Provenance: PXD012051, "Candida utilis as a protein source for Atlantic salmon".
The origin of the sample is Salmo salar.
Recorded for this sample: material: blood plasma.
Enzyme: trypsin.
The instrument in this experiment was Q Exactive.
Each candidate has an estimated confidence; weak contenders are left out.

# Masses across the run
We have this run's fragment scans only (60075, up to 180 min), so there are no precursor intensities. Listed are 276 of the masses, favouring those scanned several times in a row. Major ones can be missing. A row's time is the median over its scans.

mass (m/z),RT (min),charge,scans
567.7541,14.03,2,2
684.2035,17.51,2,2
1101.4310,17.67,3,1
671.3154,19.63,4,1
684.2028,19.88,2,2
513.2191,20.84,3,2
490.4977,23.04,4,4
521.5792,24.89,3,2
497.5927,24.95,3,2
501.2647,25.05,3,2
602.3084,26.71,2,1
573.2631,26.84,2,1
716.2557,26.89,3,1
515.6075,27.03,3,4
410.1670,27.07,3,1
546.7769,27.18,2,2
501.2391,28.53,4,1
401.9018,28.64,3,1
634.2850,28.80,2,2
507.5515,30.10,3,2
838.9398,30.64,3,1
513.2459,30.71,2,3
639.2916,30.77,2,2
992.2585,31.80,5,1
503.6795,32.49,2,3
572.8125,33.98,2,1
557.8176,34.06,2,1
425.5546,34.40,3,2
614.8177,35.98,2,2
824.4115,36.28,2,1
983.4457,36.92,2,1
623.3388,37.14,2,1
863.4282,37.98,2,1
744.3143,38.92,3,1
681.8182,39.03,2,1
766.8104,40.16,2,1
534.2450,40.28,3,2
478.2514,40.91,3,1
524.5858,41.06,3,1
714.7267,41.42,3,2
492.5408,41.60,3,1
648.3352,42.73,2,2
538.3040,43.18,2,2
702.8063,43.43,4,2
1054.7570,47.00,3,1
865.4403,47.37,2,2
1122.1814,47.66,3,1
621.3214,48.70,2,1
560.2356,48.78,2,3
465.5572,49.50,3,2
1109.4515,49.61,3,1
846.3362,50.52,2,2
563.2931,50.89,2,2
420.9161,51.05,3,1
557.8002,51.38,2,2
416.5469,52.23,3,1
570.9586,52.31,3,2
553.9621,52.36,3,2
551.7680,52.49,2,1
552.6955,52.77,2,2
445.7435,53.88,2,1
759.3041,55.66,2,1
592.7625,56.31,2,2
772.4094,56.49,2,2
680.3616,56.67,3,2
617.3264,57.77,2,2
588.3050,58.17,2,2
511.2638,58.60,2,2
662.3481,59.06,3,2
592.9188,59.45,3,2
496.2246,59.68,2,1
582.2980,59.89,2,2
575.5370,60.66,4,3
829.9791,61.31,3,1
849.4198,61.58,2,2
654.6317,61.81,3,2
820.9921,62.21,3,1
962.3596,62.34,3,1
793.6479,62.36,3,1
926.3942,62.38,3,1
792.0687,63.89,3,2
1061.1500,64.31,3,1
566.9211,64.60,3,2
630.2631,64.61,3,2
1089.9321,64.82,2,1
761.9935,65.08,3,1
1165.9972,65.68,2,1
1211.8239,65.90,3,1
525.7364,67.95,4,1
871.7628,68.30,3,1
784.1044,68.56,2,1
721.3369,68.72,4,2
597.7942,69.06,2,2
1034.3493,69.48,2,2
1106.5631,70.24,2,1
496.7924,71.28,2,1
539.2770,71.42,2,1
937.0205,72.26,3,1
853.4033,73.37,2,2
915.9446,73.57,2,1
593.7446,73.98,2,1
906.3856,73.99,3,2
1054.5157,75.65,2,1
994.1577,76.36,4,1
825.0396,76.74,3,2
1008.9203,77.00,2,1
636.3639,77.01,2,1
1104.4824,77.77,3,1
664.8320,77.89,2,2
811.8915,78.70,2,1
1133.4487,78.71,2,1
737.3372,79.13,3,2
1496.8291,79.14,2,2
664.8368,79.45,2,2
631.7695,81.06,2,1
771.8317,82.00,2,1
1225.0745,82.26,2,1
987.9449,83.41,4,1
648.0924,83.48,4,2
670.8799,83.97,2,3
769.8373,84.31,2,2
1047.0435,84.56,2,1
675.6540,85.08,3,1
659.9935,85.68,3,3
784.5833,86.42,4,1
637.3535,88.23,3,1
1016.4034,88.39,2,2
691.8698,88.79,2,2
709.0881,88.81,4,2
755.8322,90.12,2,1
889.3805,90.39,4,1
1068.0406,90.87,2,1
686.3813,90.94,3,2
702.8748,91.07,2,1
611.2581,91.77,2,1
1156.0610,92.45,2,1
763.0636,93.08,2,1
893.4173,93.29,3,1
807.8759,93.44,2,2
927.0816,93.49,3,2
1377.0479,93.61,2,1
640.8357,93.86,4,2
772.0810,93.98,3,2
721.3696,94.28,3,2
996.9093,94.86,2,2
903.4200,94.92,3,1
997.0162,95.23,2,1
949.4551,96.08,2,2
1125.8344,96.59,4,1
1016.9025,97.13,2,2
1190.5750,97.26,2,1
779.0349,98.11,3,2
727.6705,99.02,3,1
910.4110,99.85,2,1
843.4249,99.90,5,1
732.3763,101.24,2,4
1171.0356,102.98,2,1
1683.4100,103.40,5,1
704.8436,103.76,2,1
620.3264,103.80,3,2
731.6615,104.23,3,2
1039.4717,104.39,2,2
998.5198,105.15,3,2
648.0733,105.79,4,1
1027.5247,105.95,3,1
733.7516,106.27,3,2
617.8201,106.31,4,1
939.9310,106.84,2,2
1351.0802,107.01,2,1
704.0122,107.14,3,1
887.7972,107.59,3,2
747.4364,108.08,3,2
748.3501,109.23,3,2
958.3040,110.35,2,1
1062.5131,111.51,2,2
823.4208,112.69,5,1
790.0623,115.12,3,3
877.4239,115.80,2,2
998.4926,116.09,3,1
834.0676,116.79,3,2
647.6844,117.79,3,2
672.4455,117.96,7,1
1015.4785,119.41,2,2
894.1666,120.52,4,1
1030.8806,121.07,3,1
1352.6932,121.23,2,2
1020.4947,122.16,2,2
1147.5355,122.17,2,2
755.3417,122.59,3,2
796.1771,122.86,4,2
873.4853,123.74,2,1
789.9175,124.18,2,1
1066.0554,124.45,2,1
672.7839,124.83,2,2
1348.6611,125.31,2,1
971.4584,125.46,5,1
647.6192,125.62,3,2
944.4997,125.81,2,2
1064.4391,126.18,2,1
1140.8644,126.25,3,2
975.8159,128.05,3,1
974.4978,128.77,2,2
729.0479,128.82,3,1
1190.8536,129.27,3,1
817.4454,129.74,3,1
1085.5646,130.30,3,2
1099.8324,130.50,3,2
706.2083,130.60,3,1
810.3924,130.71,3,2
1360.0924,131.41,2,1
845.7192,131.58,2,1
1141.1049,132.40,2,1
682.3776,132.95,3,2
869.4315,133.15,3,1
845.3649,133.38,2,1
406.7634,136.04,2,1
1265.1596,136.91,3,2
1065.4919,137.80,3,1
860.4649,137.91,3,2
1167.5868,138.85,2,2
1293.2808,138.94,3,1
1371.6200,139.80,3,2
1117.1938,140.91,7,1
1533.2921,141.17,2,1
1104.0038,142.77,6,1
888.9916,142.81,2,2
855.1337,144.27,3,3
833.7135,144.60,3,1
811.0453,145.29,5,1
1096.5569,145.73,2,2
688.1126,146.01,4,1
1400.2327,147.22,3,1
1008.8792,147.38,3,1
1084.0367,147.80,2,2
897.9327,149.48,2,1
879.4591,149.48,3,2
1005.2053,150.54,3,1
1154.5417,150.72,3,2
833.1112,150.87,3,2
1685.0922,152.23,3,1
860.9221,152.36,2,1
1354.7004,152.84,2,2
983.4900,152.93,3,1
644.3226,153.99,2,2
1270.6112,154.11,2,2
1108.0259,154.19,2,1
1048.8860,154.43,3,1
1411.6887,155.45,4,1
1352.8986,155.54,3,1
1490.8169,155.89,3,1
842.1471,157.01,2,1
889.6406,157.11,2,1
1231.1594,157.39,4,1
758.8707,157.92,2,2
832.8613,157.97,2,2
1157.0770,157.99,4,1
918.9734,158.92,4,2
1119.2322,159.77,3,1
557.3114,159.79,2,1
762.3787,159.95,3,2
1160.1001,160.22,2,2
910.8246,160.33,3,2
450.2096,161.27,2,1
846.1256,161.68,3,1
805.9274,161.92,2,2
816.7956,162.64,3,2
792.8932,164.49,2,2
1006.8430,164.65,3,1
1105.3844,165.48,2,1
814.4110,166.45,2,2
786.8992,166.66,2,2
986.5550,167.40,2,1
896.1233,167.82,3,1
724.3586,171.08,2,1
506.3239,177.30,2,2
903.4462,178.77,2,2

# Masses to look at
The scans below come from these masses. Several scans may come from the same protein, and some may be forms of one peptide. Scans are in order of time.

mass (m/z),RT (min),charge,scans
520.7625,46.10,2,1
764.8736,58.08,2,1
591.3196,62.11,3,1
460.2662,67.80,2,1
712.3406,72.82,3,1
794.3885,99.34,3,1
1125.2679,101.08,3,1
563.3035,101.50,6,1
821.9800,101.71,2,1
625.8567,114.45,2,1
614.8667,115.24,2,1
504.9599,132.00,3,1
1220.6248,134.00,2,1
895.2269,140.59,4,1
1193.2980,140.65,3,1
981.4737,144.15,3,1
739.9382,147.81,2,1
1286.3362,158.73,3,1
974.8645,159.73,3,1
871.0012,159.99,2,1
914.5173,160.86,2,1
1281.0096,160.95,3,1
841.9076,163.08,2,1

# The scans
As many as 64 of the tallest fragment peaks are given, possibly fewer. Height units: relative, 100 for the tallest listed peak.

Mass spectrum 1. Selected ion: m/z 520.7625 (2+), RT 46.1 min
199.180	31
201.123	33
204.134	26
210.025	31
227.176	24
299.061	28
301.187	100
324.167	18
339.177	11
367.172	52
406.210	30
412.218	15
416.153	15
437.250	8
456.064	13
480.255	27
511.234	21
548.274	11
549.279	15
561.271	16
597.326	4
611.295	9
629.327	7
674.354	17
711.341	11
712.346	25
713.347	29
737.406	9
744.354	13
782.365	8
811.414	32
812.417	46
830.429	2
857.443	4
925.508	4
What it could be:
  (carb)-SVHIMEPGK 90%
Protein: Alpha-2-macroglobulin isoform X2 (LOC106612536, A0ABM3FAW6)
Annotation:
y2	204.134
y3	301.187
a3	339.177
b3	367.172
y7²⁺	406.210
y4-H2O	412.218
b4	480.255
internal-HIME	511.234
y5	561.271
b5	611.295
y6	674.354
y7	811.414

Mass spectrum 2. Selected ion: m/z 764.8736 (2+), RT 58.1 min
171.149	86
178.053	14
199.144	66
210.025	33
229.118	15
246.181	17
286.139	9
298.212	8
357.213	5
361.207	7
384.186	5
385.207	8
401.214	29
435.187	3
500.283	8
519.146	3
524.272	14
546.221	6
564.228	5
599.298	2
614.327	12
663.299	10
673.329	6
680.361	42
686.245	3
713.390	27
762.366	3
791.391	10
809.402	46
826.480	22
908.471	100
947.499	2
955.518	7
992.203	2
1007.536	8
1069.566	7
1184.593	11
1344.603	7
What it could be:
  IAC(cam)DNEIVNVPER 99%
Protein: Alpha-2-macroglobulin isoform X2 (LOC106612536, A0ABM3FAW6)
Annotation:
y3-NH3	384.186
y3	401.214
y4	500.283
y5	614.327
b6-NH3	686.245
y6	713.390
y7	826.480
y8	955.518
y9	1069.566
y10	1184.593

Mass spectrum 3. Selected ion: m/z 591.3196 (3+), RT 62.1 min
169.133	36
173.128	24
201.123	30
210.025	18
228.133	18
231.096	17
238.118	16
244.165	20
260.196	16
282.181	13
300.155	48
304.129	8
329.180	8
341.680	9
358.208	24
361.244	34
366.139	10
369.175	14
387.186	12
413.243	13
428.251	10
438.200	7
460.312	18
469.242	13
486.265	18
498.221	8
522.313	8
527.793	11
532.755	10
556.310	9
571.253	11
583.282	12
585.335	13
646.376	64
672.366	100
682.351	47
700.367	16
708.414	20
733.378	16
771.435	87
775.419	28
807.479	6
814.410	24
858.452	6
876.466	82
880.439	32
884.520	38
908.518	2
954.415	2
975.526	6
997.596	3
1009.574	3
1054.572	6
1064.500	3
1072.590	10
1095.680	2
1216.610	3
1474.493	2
What it could be:
  VTVQQGSPVTEGEVTLK 99%
Protein: Alpha-2-macroglobulin isoform X2 (LOC106612536, A0ABM3FAW6)
Annotation:
a2	173.128
b2	201.123
y2	260.196
b3-H2O	282.181
internal-TVQ	329.180
y3	361.244
internal-VTEG	387.186
b4	428.251
y4	460.312
y10-H2O²⁺	527.793
b5	556.310
y6	646.376
a7	672.366
b7-H2O	682.351
b7	700.367
y7	775.419
y8-H2O	858.452
y8	876.466
y9	975.526
y10-H2O	1054.572
y10	1072.590

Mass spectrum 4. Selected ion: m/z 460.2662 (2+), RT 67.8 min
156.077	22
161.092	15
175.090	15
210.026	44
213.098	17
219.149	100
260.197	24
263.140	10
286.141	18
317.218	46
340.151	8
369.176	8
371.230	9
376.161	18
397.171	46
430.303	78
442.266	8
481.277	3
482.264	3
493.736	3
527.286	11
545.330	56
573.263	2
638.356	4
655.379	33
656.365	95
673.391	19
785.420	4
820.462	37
What it could be:
  VFQN(deam)LGLK 99%
Protein: Alpha-2-macroglobulin isoform X2 (LOC106612536, A0ABM3FAW6)
Annotation:
a2	219.149
y2	260.197
internal-N(deam)LG	286.141
y3	317.218
y4	430.303
y5	545.330
y6-NH3	656.365
y6	673.391
y7	820.462

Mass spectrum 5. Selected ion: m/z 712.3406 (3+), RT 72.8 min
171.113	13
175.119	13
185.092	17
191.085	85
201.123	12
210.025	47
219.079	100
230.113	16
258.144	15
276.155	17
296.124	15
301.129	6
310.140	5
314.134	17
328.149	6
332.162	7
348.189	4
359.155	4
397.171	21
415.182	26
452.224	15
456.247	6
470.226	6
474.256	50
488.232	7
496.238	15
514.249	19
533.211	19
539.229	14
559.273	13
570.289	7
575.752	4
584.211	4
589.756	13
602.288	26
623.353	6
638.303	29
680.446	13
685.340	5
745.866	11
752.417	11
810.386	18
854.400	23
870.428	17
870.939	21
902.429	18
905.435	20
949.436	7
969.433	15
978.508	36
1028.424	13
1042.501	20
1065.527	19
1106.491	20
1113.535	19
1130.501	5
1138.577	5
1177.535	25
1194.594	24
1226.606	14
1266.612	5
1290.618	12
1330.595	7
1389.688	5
What it could be:
  SMLPSETVIAHSM(ox)NFPTEK 99%
Protein: Alpha-2-macroglobulin isoform X2 (LOC106612536, A0ABM3FAW6)
Annotation:
a2	191.085
b2	219.079
y2-H2O	258.144
y2	276.155
internal-PSE-H2O	296.124
internal-PTE-H2O	310.140
internal-PSE	314.134
internal-PTE	328.149
b3	332.162
internal-PSET	415.182
y4-H2O	456.247
y4	474.256
internal-PSETV	514.249
y13²⁺	745.866
y14²⁺	810.386
y16-CH4SO²⁺	870.428
y16²⁺	902.429
y8-CH4SO	905.435
y8	969.433
y9	1106.491
y10-CH4SO	1113.535
y10	1177.535
y11-CH4SO	1226.606
y11	1290.618
y12	1389.688

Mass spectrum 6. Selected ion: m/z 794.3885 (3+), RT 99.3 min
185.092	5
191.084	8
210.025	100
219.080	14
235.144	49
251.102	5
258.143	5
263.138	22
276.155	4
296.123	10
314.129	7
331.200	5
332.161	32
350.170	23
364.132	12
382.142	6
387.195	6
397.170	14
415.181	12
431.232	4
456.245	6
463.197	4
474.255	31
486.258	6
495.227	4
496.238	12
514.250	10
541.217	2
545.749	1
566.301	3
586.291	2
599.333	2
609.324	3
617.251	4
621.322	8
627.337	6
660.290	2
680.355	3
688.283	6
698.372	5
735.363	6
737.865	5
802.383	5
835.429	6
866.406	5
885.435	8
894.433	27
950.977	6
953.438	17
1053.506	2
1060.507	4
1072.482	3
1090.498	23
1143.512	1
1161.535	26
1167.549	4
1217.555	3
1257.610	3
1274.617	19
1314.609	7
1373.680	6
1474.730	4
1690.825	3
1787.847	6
What it could be:
  VYSMLPSETVIAHSMNFPTEK 99%
Protein: Alpha-2-macroglobulin isoform X2 (LOC106612536, A0ABM3FAW6)
Annotation:
internal-PS	185.092
internal-SM-CO	191.084
internal-SM	219.080
a2	235.144
internal-YS	251.102
y2-H2O	258.143
b2	263.138
y2	276.155
b3-H2O	332.161
b3	350.170
internal-YSM-H2O	364.132
internal-YSM	382.142
internal-PSET	415.181
y4-H2O	456.245
b4-H2O	463.197
y4	474.255
internal-YSML	495.227
internal-PSETV	514.250
y9²⁺	545.749
y5	621.322
internal-PSETVI	627.337
y6	735.363
y13²⁺	737.865
y14²⁺	802.383
y7	866.406
y16-H2O²⁺	885.435
y16²⁺	894.433
y17²⁺	950.977
y8	953.438
b19²⁺	1053.506
y9-H2O	1072.482
y9	1090.498
y10-H2O	1143.512
y10	1161.535
y11	1274.617
y12	1373.680
y13	1474.730
y15	1690.825
y16	1787.847

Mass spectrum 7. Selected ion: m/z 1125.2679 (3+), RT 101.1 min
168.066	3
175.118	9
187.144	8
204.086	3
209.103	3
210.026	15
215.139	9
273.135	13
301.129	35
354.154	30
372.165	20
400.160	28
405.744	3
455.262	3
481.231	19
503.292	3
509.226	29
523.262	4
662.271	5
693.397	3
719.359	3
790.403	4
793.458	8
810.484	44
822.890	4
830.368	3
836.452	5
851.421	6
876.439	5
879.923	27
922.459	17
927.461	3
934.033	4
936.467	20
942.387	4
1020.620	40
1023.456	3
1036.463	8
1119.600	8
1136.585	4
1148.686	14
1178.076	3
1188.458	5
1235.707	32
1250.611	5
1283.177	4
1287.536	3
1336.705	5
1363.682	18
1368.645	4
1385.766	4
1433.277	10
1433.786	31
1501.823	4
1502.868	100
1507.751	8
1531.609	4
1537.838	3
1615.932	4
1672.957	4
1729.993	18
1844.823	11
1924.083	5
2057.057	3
What it could be:
  HYAHPIAMDSLLTGHGGLPGISGAPLPPIQTVR 99%
Protein: Alpha-2-macroglobulin isoform X2 (LOC106612536, A0ABM3FAW6)
Annotation:
y1	175.118
internal-LT-CO	187.144
internal-AH	209.103
internal-LT	215.139
a2	273.135
b2	301.129
b3-H2O	354.154
b3	372.165
y7²⁺	405.744
a4	481.231
y4	503.292
b4	509.226
b6	719.359
b7	790.403
y7-NH3	793.458
y7	810.484
b15²⁺	822.890
b16²⁺	851.421
b17²⁺	879.923
b18-H2O²⁺	927.461
y19²⁺	934.033
b18²⁺	936.467
y9	1020.620
b9	1036.463
prec-NH3³⁺	1119.600
y11	1148.686
y12	1235.707
y29²⁺	1433.277
y29²⁺ iso1	1433.786
y30²⁺	1501.823
y15	1502.868
b14	1507.751
y16	1615.932
y17	1672.957
y18	1729.993
y20	1924.083

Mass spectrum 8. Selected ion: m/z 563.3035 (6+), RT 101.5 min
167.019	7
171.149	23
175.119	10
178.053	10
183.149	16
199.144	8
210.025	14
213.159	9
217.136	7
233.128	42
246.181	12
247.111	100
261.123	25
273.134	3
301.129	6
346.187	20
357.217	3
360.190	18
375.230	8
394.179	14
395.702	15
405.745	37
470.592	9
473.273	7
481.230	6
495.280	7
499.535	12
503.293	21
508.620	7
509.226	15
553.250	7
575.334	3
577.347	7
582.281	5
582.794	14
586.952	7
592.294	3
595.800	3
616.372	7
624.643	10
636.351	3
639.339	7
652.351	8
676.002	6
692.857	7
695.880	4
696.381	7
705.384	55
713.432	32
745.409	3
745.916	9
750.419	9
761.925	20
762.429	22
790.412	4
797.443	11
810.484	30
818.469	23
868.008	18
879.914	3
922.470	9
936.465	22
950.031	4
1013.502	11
What it could be:
  HYAHPIAMDSLLTGHGGLPGISGAPLPPIQTVR picked at isotope +1 90%
Protein: Alpha-2-macroglobulin isoform X2 (LOC106612536, A0ABM3FAW6)
Annotation:
y1	175.119
a2	273.134
b2	301.129
y6²⁺	357.217
b6²⁺	360.190
y3	375.230
b7²⁺	395.702
y7²⁺	405.745
a4	481.230
y4	503.293
b4	509.226
b10-H2O²⁺	553.250
b17³⁺	586.952
y5	616.372
b18³⁺	624.643
b20³⁺	676.002
y6	713.432
y7	810.484
b17²⁺	879.914
b18²⁺	936.465
b20²⁺	1013.502

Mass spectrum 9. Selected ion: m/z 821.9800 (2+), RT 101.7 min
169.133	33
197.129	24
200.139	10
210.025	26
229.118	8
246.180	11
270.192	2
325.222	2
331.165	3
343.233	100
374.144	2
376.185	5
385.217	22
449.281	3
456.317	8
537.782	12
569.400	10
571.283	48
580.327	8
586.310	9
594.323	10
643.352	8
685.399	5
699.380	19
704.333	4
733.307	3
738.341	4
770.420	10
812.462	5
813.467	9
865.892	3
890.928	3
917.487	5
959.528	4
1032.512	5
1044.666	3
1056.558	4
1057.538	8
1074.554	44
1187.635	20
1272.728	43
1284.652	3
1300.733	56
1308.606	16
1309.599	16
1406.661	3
What it could be:
  RLDADKIFDLLPVK 99%
Protein: Alpha-2-macroglobulin isoform X2 (LOC106612536, A0ABM3FAW6)
Annotation:
internal-PV-CO	169.133
internal-PV	197.129
internal-LD	229.118
y2	246.180
b2	270.192
y3-H2O	325.222
y3	343.233
internal-IFD	376.185
b3	385.217
y4	456.317
b9²⁺	537.782
y5	569.400
b5	571.283
b10²⁺	594.323
b6	699.380
b7	812.462
prec-NH3²⁺	813.467
b8	959.528
b9-NH3	1057.538
b9	1074.554
b10	1187.635
a11	1272.728
b11	1300.733

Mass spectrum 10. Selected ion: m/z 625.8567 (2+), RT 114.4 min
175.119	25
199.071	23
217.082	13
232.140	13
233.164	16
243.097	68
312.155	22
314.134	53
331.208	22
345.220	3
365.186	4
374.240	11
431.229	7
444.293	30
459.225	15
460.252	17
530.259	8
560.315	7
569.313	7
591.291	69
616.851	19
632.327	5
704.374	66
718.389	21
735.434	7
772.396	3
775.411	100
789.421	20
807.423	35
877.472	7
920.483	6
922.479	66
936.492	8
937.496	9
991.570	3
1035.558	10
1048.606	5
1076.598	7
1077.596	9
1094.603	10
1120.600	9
What it could be:
  ISLSVLGDVLGR with a sodium ion in place of a proton (+21.982 Da); the site is not settled 90%
Protein: Alpha-2-macroglobulin isoform X2 (LOC106612536, A0ABM3FAW6)
Annotation:
y1	175.119
y2	232.140
y3	345.220
y4	444.293
y9-H2O²⁺	460.252
y11-H2O²⁺	560.315
y11²⁺	569.313
prec-H2O²⁺	616.851
b8-H2O	789.421
b8	807.423
y9-NH3	920.483
y9	937.496
a11	1048.606
b11	1076.598
b11 iso1	1077.596
y11-NH3	1120.600

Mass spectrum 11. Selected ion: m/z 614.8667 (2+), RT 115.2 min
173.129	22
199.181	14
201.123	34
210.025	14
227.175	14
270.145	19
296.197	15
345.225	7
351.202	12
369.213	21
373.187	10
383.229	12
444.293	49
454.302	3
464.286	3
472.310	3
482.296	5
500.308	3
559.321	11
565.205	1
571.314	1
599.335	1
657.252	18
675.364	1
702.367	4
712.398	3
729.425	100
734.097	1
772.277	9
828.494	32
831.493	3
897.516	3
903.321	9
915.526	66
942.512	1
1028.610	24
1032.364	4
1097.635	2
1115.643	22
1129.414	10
Against scan 10, the neutral mass is about 21.98 Da lighter. Recurring here: that scan's y3 and y4. Moved by the same mass: that scan's y9 to 915.526.
What it could be:
  ISLSVLGDVLGR 99%
Protein: Alpha-2-macroglobulin isoform X2 (LOC106612536, A0ABM3FAW6)
Annotation:
a2	173.129
b2	201.123
b3-H2O	296.197
y3	345.225
b4-H2O	383.229
y4	444.293
a5	472.310
b5-H2O	482.296
b5	500.308
y5	559.321
y7-NH3	712.398
y7	729.425
y8	828.494
y9-H2O	897.516
y9	915.526
y10	1028.610
y11-H2O	1097.635
y11	1115.643

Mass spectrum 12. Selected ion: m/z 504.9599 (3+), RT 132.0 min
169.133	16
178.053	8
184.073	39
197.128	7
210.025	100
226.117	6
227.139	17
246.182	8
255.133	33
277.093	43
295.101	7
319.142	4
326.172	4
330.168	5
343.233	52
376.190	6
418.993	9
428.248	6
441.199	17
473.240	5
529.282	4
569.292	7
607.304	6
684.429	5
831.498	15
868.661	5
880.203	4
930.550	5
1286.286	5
Against scan 9, the neutral mass is about 130.09 Da lighter. Recurring here: that scan's y2 and y3. Shifted by that mass, divided by the ion's charge: scan 9's b3 to 255.133 (b2 here), b5 to 441.199 (b4 here), b6 to 569.292 (b5 here), b10²⁺ to 529.282 (b9²⁺ here).
What it could be:
  (+26)-LDADKIFDLLPVK 90%
Protein: Alpha-2-macroglobulin isoform X2 (LOC106612536, A0ABM3FAW6)
Annotation:
a2	227.139
y2	246.182
b2	255.133
b3	326.172
y3	343.233
internal-IFD	376.190
internal-ADKI	428.248
b4	441.199
b9²⁺	529.282
b5	569.292
y6	684.429
y7	831.498

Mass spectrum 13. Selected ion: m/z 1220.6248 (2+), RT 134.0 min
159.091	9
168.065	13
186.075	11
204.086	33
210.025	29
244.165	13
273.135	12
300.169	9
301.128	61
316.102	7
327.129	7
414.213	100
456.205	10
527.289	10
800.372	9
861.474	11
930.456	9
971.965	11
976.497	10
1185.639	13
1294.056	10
What it could be:
  NWLLC(cam)PTGEALTEEVELQLPK 90%
Protein: Alpha-2-macroglobulin isoform X2 (LOC106612536, A0ABM3FAW6)
Annotation:
imm(W)	159.091
y2	244.165
a2	273.135
internal-WL	300.169
b2	301.128
b3	414.213
internal-PTGEA	456.205
y10	1185.639

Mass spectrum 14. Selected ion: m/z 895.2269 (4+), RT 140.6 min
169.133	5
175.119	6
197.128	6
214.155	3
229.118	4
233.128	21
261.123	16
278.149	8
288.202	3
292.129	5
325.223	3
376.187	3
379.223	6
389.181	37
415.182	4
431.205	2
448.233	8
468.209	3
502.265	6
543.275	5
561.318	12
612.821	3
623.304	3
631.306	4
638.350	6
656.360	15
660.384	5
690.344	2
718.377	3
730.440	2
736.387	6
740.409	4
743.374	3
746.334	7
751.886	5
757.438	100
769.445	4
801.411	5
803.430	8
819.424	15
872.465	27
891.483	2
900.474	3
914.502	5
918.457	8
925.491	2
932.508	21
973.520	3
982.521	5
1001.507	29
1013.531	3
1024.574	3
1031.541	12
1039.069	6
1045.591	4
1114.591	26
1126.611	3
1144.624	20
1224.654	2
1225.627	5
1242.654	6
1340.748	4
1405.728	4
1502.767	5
What it could be:
  LDADKIFDLLPVKETTYIPYQLEDPVLC(cam)LR 99%
Protein: Alpha-2-macroglobulin isoform X2 (LOC106612536, A0ABM3FAW6)
Annotation:
internal-PV-CO	169.133
y1	175.119
internal-PV	197.128
b2	229.118
internal-PY-CO	233.128
internal-PY	261.123
y2	288.202
internal-YQ	292.129
internal-PVK	325.223
internal-IFD	376.187
y6²⁺	379.223
internal-PYQ	389.181
b4	415.182
y3-NH3	431.205
y3	448.233
internal-IPYQ	502.265
b5	543.275
y4	561.318
internal-PYQLE	631.306
b6-H2O	638.350
b6	656.360
y5	660.384
y6-NH3	740.409
y12-NH3²⁺	743.374
internal-PYQLED	746.334
y12²⁺	751.886
y6	757.438
b7	803.430
y7	872.465
b16-H2O²⁺	891.483
b8	918.457
y8	1001.507
b9-H2O	1013.531
b9	1031.541
y9	1114.591
b10-H2O	1126.611
b10	1144.624
b11-NH3	1224.654
y10-NH3	1225.627
y10	1242.654
b12	1340.748
y12	1502.767

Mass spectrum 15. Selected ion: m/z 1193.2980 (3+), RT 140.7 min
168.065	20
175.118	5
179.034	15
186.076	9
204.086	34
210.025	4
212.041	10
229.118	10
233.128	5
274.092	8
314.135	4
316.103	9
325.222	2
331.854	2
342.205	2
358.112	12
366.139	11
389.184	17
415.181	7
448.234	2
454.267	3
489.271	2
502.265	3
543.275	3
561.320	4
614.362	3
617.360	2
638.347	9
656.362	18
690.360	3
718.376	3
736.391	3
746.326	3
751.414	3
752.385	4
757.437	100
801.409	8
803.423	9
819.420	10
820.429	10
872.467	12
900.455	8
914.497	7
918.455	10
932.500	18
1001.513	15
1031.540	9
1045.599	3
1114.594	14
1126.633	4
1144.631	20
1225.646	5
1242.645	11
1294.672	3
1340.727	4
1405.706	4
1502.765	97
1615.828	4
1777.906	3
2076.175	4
The same neutral mass as scan 14, in a different charge state and at about the same time. Recurring here: scan 14's y3, y4, y6, y7, y8, y9, y10 and y12.
What it could be:
  LDADKIFDLLPVKETTYIPYQLEDPVLC(cam)LR 99%
Protein: Alpha-2-macroglobulin isoform X2 (LOC106612536, A0ABM3FAW6)
Annotation:
y1	175.118
b2	229.118
internal-PVK	325.222
internal-PYQ	389.184
b4	415.181
y3	448.234
internal-PVKE	454.267
internal-IFDL	489.271
internal-IPYQ	502.265
b5	543.275
y4	561.320
b6-H2O	638.347
b6	656.362
y6	757.437
b7	803.423
y7	872.467
b8-H2O	900.455
b8	918.455
y8	1001.513
b9	1031.540
y9	1114.594
b10	1144.631
y10	1242.645
b12	1340.727
y11	1405.706
y12	1502.765
y13	1615.828

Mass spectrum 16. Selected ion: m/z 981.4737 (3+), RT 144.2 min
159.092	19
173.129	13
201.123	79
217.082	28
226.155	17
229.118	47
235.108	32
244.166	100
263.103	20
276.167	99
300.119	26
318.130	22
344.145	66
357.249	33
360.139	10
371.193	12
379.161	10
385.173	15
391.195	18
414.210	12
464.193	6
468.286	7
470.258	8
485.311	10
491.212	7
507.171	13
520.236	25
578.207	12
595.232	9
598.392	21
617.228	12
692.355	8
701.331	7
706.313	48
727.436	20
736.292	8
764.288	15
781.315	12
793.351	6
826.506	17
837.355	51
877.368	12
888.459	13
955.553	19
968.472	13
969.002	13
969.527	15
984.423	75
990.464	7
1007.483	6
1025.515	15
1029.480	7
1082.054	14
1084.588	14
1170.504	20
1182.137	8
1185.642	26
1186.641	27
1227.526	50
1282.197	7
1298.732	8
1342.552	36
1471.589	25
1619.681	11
What it could be:
  TDTYNWLLC(cam)PTGEALTEEVELQLPK and a sodium ion in place of a proton (+21.982 Da), position not fixed by the fragments 90%
Protein: Alpha-2-macroglobulin isoform X2 (LOC106612536, A0ABM3FAW6)
Annotation:
imm(W)	159.092
b2	217.082
y2-H2O	226.155
y2	244.166
b3-H2O	300.119
b3	318.130
y3	357.249
internal-TEE	360.139
internal-ELQ	371.193
internal-TYN	379.161
internal-NWL	414.210
internal-YNW	464.193
y4-NH3	468.286
internal-VELQ	470.258
y4	485.311
b5-NH3	578.207
b5	595.232
y5	598.392
y6	727.436
b6-NH3	764.288
b6	781.315
y7	826.506
b7-NH3	877.368
y16²⁺	888.459
y8	955.553
y17²⁺	968.472
b8-NH3	990.464
b8	1007.483
y9	1084.588
y10	1185.642
y10 iso1	1186.641
y11	1298.732

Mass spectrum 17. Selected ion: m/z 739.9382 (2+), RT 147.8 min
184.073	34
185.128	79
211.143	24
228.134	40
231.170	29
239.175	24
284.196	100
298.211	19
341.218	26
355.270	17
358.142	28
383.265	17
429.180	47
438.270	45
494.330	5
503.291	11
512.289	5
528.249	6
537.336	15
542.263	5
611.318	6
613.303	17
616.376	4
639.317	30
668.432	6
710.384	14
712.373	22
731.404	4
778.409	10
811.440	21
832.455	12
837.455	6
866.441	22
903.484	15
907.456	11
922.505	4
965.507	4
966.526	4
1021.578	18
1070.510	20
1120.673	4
What it could be:
  LAVVPEMAPLVQVL 85%
  something unlisted 15%
Protein: Alpha-2-macroglobulin isoform X2 (LOC106612536, A0ABM3FAW6)
Annotation:
b2	185.128
y2	231.170
b3	284.196
y3-H2O	341.218
a4	355.270
internal-PEM	358.142
b4	383.265
internal-PEMA	429.180
internal-PLVQ	438.270
internal-PLVQV	537.336
internal-PEMAPL	639.317
y6	668.432
b8	811.440
b10	1021.578

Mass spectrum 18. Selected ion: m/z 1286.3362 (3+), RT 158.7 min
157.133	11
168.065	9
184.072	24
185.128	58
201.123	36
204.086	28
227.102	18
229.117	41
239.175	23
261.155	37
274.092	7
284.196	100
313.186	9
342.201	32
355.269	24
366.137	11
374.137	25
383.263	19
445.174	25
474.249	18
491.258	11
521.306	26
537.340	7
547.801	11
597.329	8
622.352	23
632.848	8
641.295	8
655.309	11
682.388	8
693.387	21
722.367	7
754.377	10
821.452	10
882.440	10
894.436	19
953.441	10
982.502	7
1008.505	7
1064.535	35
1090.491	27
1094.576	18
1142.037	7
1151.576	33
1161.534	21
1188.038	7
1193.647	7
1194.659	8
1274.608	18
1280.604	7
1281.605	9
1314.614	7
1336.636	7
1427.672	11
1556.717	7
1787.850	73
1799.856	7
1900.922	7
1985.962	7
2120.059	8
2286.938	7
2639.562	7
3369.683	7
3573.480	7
Compared with scan 6, this peptide measures about 1475.84 Da heavier. Shared peaks include that scan's y4, y8, y9, y10, y11, y16 and y16²⁺.
What it could be:
  LAVVPEM(ox)APVVQLLVYSMLPSETVIAHSMNFPTEK 50%
  LAVVPEM(ox)APLVQVLVYSMLPSETVIAHSMNFPTEK 35%
  something unlisted 15%
Annotation, assuming the first:
a2	157.133
b2	185.128
y4-NH3²⁺	229.117
b3	284.196
a4	355.269
internal-PEM(ox)	374.137
b4	383.263
internal-PEM(ox)A	445.174
y4	474.249
internal-PVVQL	537.340
internal-PEM(ox)APV	641.295
y16²⁺	894.436
y8	953.441
y9	1090.491
y10	1161.534
y11	1274.608
y16	1787.850
y17	1900.922

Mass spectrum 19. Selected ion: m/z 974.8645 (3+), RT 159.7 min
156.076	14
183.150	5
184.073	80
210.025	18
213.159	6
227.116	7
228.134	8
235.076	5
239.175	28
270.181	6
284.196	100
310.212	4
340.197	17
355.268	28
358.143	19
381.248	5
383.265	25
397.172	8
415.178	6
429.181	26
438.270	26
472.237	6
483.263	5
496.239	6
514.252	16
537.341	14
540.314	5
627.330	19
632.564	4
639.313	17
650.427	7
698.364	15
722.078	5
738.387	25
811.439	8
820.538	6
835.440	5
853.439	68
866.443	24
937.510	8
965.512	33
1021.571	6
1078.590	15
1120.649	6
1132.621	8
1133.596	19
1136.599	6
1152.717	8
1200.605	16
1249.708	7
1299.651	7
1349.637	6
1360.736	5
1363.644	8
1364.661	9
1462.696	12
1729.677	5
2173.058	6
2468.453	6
Against scan 17, this peptide measures about 1443.71 Da heavier. Shared peaks include that scan's b3, b4, b8 and b10.
What it could be:
  LAVVPEMAPLVQVLVYSM(ox)LPSETVIAH 99%
Protein: Alpha-2-macroglobulin isoform X2 (LOC106612536, A0ABM3FAW6)
Annotation:
y1	156.076
y2	227.116
internal-AVV	270.181
b3	284.196
internal-PLV	310.212
y3	340.197
a4	355.268
internal-PEM	358.143
internal-APLV	381.248
b4	383.265
internal-PEMA	429.181
internal-PLVQ	438.270
internal-PSETV	514.252
internal-PLVQV	537.341
y5	540.314
internal-PSETVI	627.330
internal-PEMAPL	639.313
internal-PLVQVL	650.427
y7-H2O	738.387
b8	811.439
y8-H2O	835.440
y8	853.439
b10	1021.571
b11	1120.649
y11-CH4SO	1136.599
y11	1200.605
y12-CH4SO	1299.651
y25-H2O²⁺	1360.736
y12	1363.644

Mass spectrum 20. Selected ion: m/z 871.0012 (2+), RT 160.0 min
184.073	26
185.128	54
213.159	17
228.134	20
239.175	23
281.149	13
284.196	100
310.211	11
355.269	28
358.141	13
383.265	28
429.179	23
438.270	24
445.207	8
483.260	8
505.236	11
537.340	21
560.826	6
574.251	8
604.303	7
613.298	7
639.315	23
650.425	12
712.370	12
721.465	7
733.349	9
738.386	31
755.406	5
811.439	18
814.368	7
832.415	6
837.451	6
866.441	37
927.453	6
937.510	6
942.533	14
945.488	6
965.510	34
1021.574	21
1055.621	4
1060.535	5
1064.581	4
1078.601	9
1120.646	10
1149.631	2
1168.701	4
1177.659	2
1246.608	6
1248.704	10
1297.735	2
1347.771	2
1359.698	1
Against scan 17, this peptide measures about 262.13 Da heavier. Shared peaks include that scan's b2, b3, b4, b8 and b10.
What it could be:
  LAVVPEMAPLVQVLVY 99%
Protein: Alpha-2-macroglobulin isoform X2 (LOC106612536, A0ABM3FAW6)
Annotation:
b2	185.128
y2	281.149
b3	284.196
internal-PLV	310.211
a4	355.269
internal-PEM	358.141
b4	383.265
internal-PEMA	429.179
internal-PLVQ	438.270
internal-PLVQV	537.340
internal-PEMAPL	639.315
internal-PLVQVL	650.425
b8	811.439
b10	1021.574
b11	1120.646
b12	1248.704
b13	1347.771

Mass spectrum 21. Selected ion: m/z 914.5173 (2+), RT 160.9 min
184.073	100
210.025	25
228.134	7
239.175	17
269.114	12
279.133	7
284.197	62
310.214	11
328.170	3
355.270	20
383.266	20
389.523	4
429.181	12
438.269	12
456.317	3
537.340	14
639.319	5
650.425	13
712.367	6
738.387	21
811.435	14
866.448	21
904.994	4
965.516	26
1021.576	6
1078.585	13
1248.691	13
Relative to scan 20, this peptide measures about 87.03 Da heavier. The peaks in common include scan 20's b3, b4, b8, b10 and b12.
What it could be:
  LAVVPEMAPLVQVLVYS 90%
Protein: Alpha-2-macroglobulin isoform X2 (LOC106612536, A0ABM3FAW6)
Annotation:
y2	269.114
b3	284.197
internal-PLV	310.214
a4	355.270
b4	383.266
internal-PEMA	429.181
internal-PLVQ	438.269
internal-PLVQV	537.340
internal-PEMAPL	639.319
internal-PLVQVL	650.425
b8	811.435
b10	1021.576
b12	1248.691

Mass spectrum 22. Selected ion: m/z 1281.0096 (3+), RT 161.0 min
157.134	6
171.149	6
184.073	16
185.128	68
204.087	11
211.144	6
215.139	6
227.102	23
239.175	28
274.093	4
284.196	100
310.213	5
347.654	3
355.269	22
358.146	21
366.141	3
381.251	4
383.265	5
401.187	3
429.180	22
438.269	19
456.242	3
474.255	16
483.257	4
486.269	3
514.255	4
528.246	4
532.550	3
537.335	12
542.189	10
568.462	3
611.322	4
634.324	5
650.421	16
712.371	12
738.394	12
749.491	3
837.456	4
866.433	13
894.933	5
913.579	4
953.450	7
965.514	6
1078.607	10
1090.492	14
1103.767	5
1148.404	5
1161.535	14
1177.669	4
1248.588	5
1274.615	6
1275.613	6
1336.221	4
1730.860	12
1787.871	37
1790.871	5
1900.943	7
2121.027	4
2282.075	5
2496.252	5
Relative to scan 6, the neutral mass is about 1459.86 Da heavier. Recurring here: that scan's y4, y9, y10, y11 and y16.
What it could be:
  LAVVPEMAPVVQLLVYSMLPSETVIAHSMNFPTEK 85%
  something unlisted 15%
Annotation:
a2	157.134
b2	185.128
internal-LP	211.144
internal-PE	227.102
b3	284.196
a4	355.269
b4	383.265
internal-PEMA	429.180
y4-H2O	456.242
y4	474.255
internal-PVVQL	537.335
internal-PVVQLL	650.421
y9	1090.492
y10	1161.535
y11	1274.615
y11 iso1	1275.613
y16	1787.871
y17	1900.943
y20	2282.075

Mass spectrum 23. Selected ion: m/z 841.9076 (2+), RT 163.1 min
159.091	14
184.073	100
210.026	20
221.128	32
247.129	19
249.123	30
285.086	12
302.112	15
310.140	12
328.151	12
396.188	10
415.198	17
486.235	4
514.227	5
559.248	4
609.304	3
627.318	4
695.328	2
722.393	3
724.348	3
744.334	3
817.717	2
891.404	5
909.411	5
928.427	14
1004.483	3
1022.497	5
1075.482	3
What it could be:
  TFFPETWIWDLVE 90%
Protein: Alpha-2-macroglobulin isoform X2 (LOC106612536, A0ABM3FAW6)
Annotation:
imm(W)	159.091
a2	221.128
y2	247.129
b2	249.123
internal-PET-H2O	310.140
internal-PET	328.151
b3	396.188
internal-IWD	415.198
internal-PETW	514.227
b7-H2O	891.404
b7	909.411
b8-H2O	1004.483
b8	1022.497

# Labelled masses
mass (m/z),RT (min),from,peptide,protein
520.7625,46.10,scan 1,(carb)-SVHIMEPGK,Alpha-2-macroglobulin isoform X2 (A0ABM3FAW6)
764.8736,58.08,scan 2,IAC(cam)DNEIVNVPER,Alpha-2-macroglobulin isoform X2 (A0ABM3FAW6)
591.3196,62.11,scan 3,VTVQQGSPVTEGEVTLK,Alpha-2-macroglobulin isoform X2 (A0ABM3FAW6)
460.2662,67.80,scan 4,VFQN(deam)LGLK,Alpha-2-macroglobulin isoform X2 (A0ABM3FAW6)
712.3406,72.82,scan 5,SMLPSETVIAHSM(ox)NFPTEK,Alpha-2-macroglobulin isoform X2 (A0ABM3FAW6)
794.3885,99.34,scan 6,VYSMLPSETVIAHSMNFPTEK,Alpha-2-macroglobulin isoform X2 (A0ABM3FAW6)
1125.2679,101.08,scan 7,HYAHPIAMDSLLTGHGGLPGISGAPLPPIQTVR,Alpha-2-macroglobulin isoform X2 (A0ABM3FAW6)
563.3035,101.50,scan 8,HYAHPIAMDSLLTGHGGLPGISGAPLPPIQTVR picked at isotope +1,Alpha-2-macroglobulin isoform X2 (A0ABM3FAW6)
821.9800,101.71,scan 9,RLDADKIFDLLPVK,Alpha-2-macroglobulin isoform X2 (A0ABM3FAW6)
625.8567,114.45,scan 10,ISLSVLGDVLGR with a sodium ion in place of a proton (+21.982 Da) (unlocalised),Alpha-2-macroglobulin isoform X2 (A0ABM3FAW6)
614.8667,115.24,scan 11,ISLSVLGDVLGR,Alpha-2-macroglobulin isoform X2 (A0ABM3FAW6)
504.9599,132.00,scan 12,(+26)-LDADKIFDLLPVK,Alpha-2-macroglobulin isoform X2 (A0ABM3FAW6)
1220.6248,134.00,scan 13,NWLLC(cam)PTGEALTEEVELQLPK,Alpha-2-macroglobulin isoform X2 (A0ABM3FAW6)
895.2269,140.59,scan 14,LDADKIFDLLPVKETTYIPYQLEDPVLC(cam)LR,Alpha-2-macroglobulin isoform X2 (A0ABM3FAW6)
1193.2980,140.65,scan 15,LDADKIFDLLPVKETTYIPYQLEDPVLC(cam)LR,Alpha-2-macroglobulin isoform X2 (A0ABM3FAW6)
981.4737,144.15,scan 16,"TDTYNWLLC(cam)PTGEALTEEVELQLPK, carrying a sodium ion in place of a proton (+21.982 Da) at an undetermined site",Alpha-2-macroglobulin isoform X2 (A0ABM3FAW6)
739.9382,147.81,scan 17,LAVVPEMAPLVQVL,Alpha-2-macroglobulin isoform X2 (A0ABM3FAW6)
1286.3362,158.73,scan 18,LAVVPEM(ox)APVVQLLVYSMLPSETVIAHSMNFPTEK (uncertain),-
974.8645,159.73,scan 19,LAVVPEMAPLVQVLVYSM(ox)LPSETVIAH,Alpha-2-macroglobulin isoform X2 (A0ABM3FAW6)
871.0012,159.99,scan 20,LAVVPEMAPLVQVLVY,Alpha-2-macroglobulin isoform X2 (A0ABM3FAW6)
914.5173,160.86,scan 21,LAVVPEMAPLVQVLVYS,Alpha-2-macroglobulin isoform X2 (A0ABM3FAW6)
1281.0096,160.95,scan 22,LAVVPEMAPVVQLLVYSMLPSETVIAHSMNFPTEK,-
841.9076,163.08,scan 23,TFFPETWIWDLVE,Alpha-2-macroglobulin isoform X2 (A0ABM3FAW6)

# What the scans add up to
- Scans 1, 2, 3, 4, 5, 6, 7, 8, 9, 10, 11, 12, 13, 14, 15, 16, 17, 19, 20, 21 and 23: 18 peptides of Alpha-2-macroglobulin isoform X2 (LOC106612536, A0ABM3FAW6). These scans cover residues 527-578, 619-658, 682-689, 718-763, 898-910, 930-954 and 963-974 of its 1463 residues.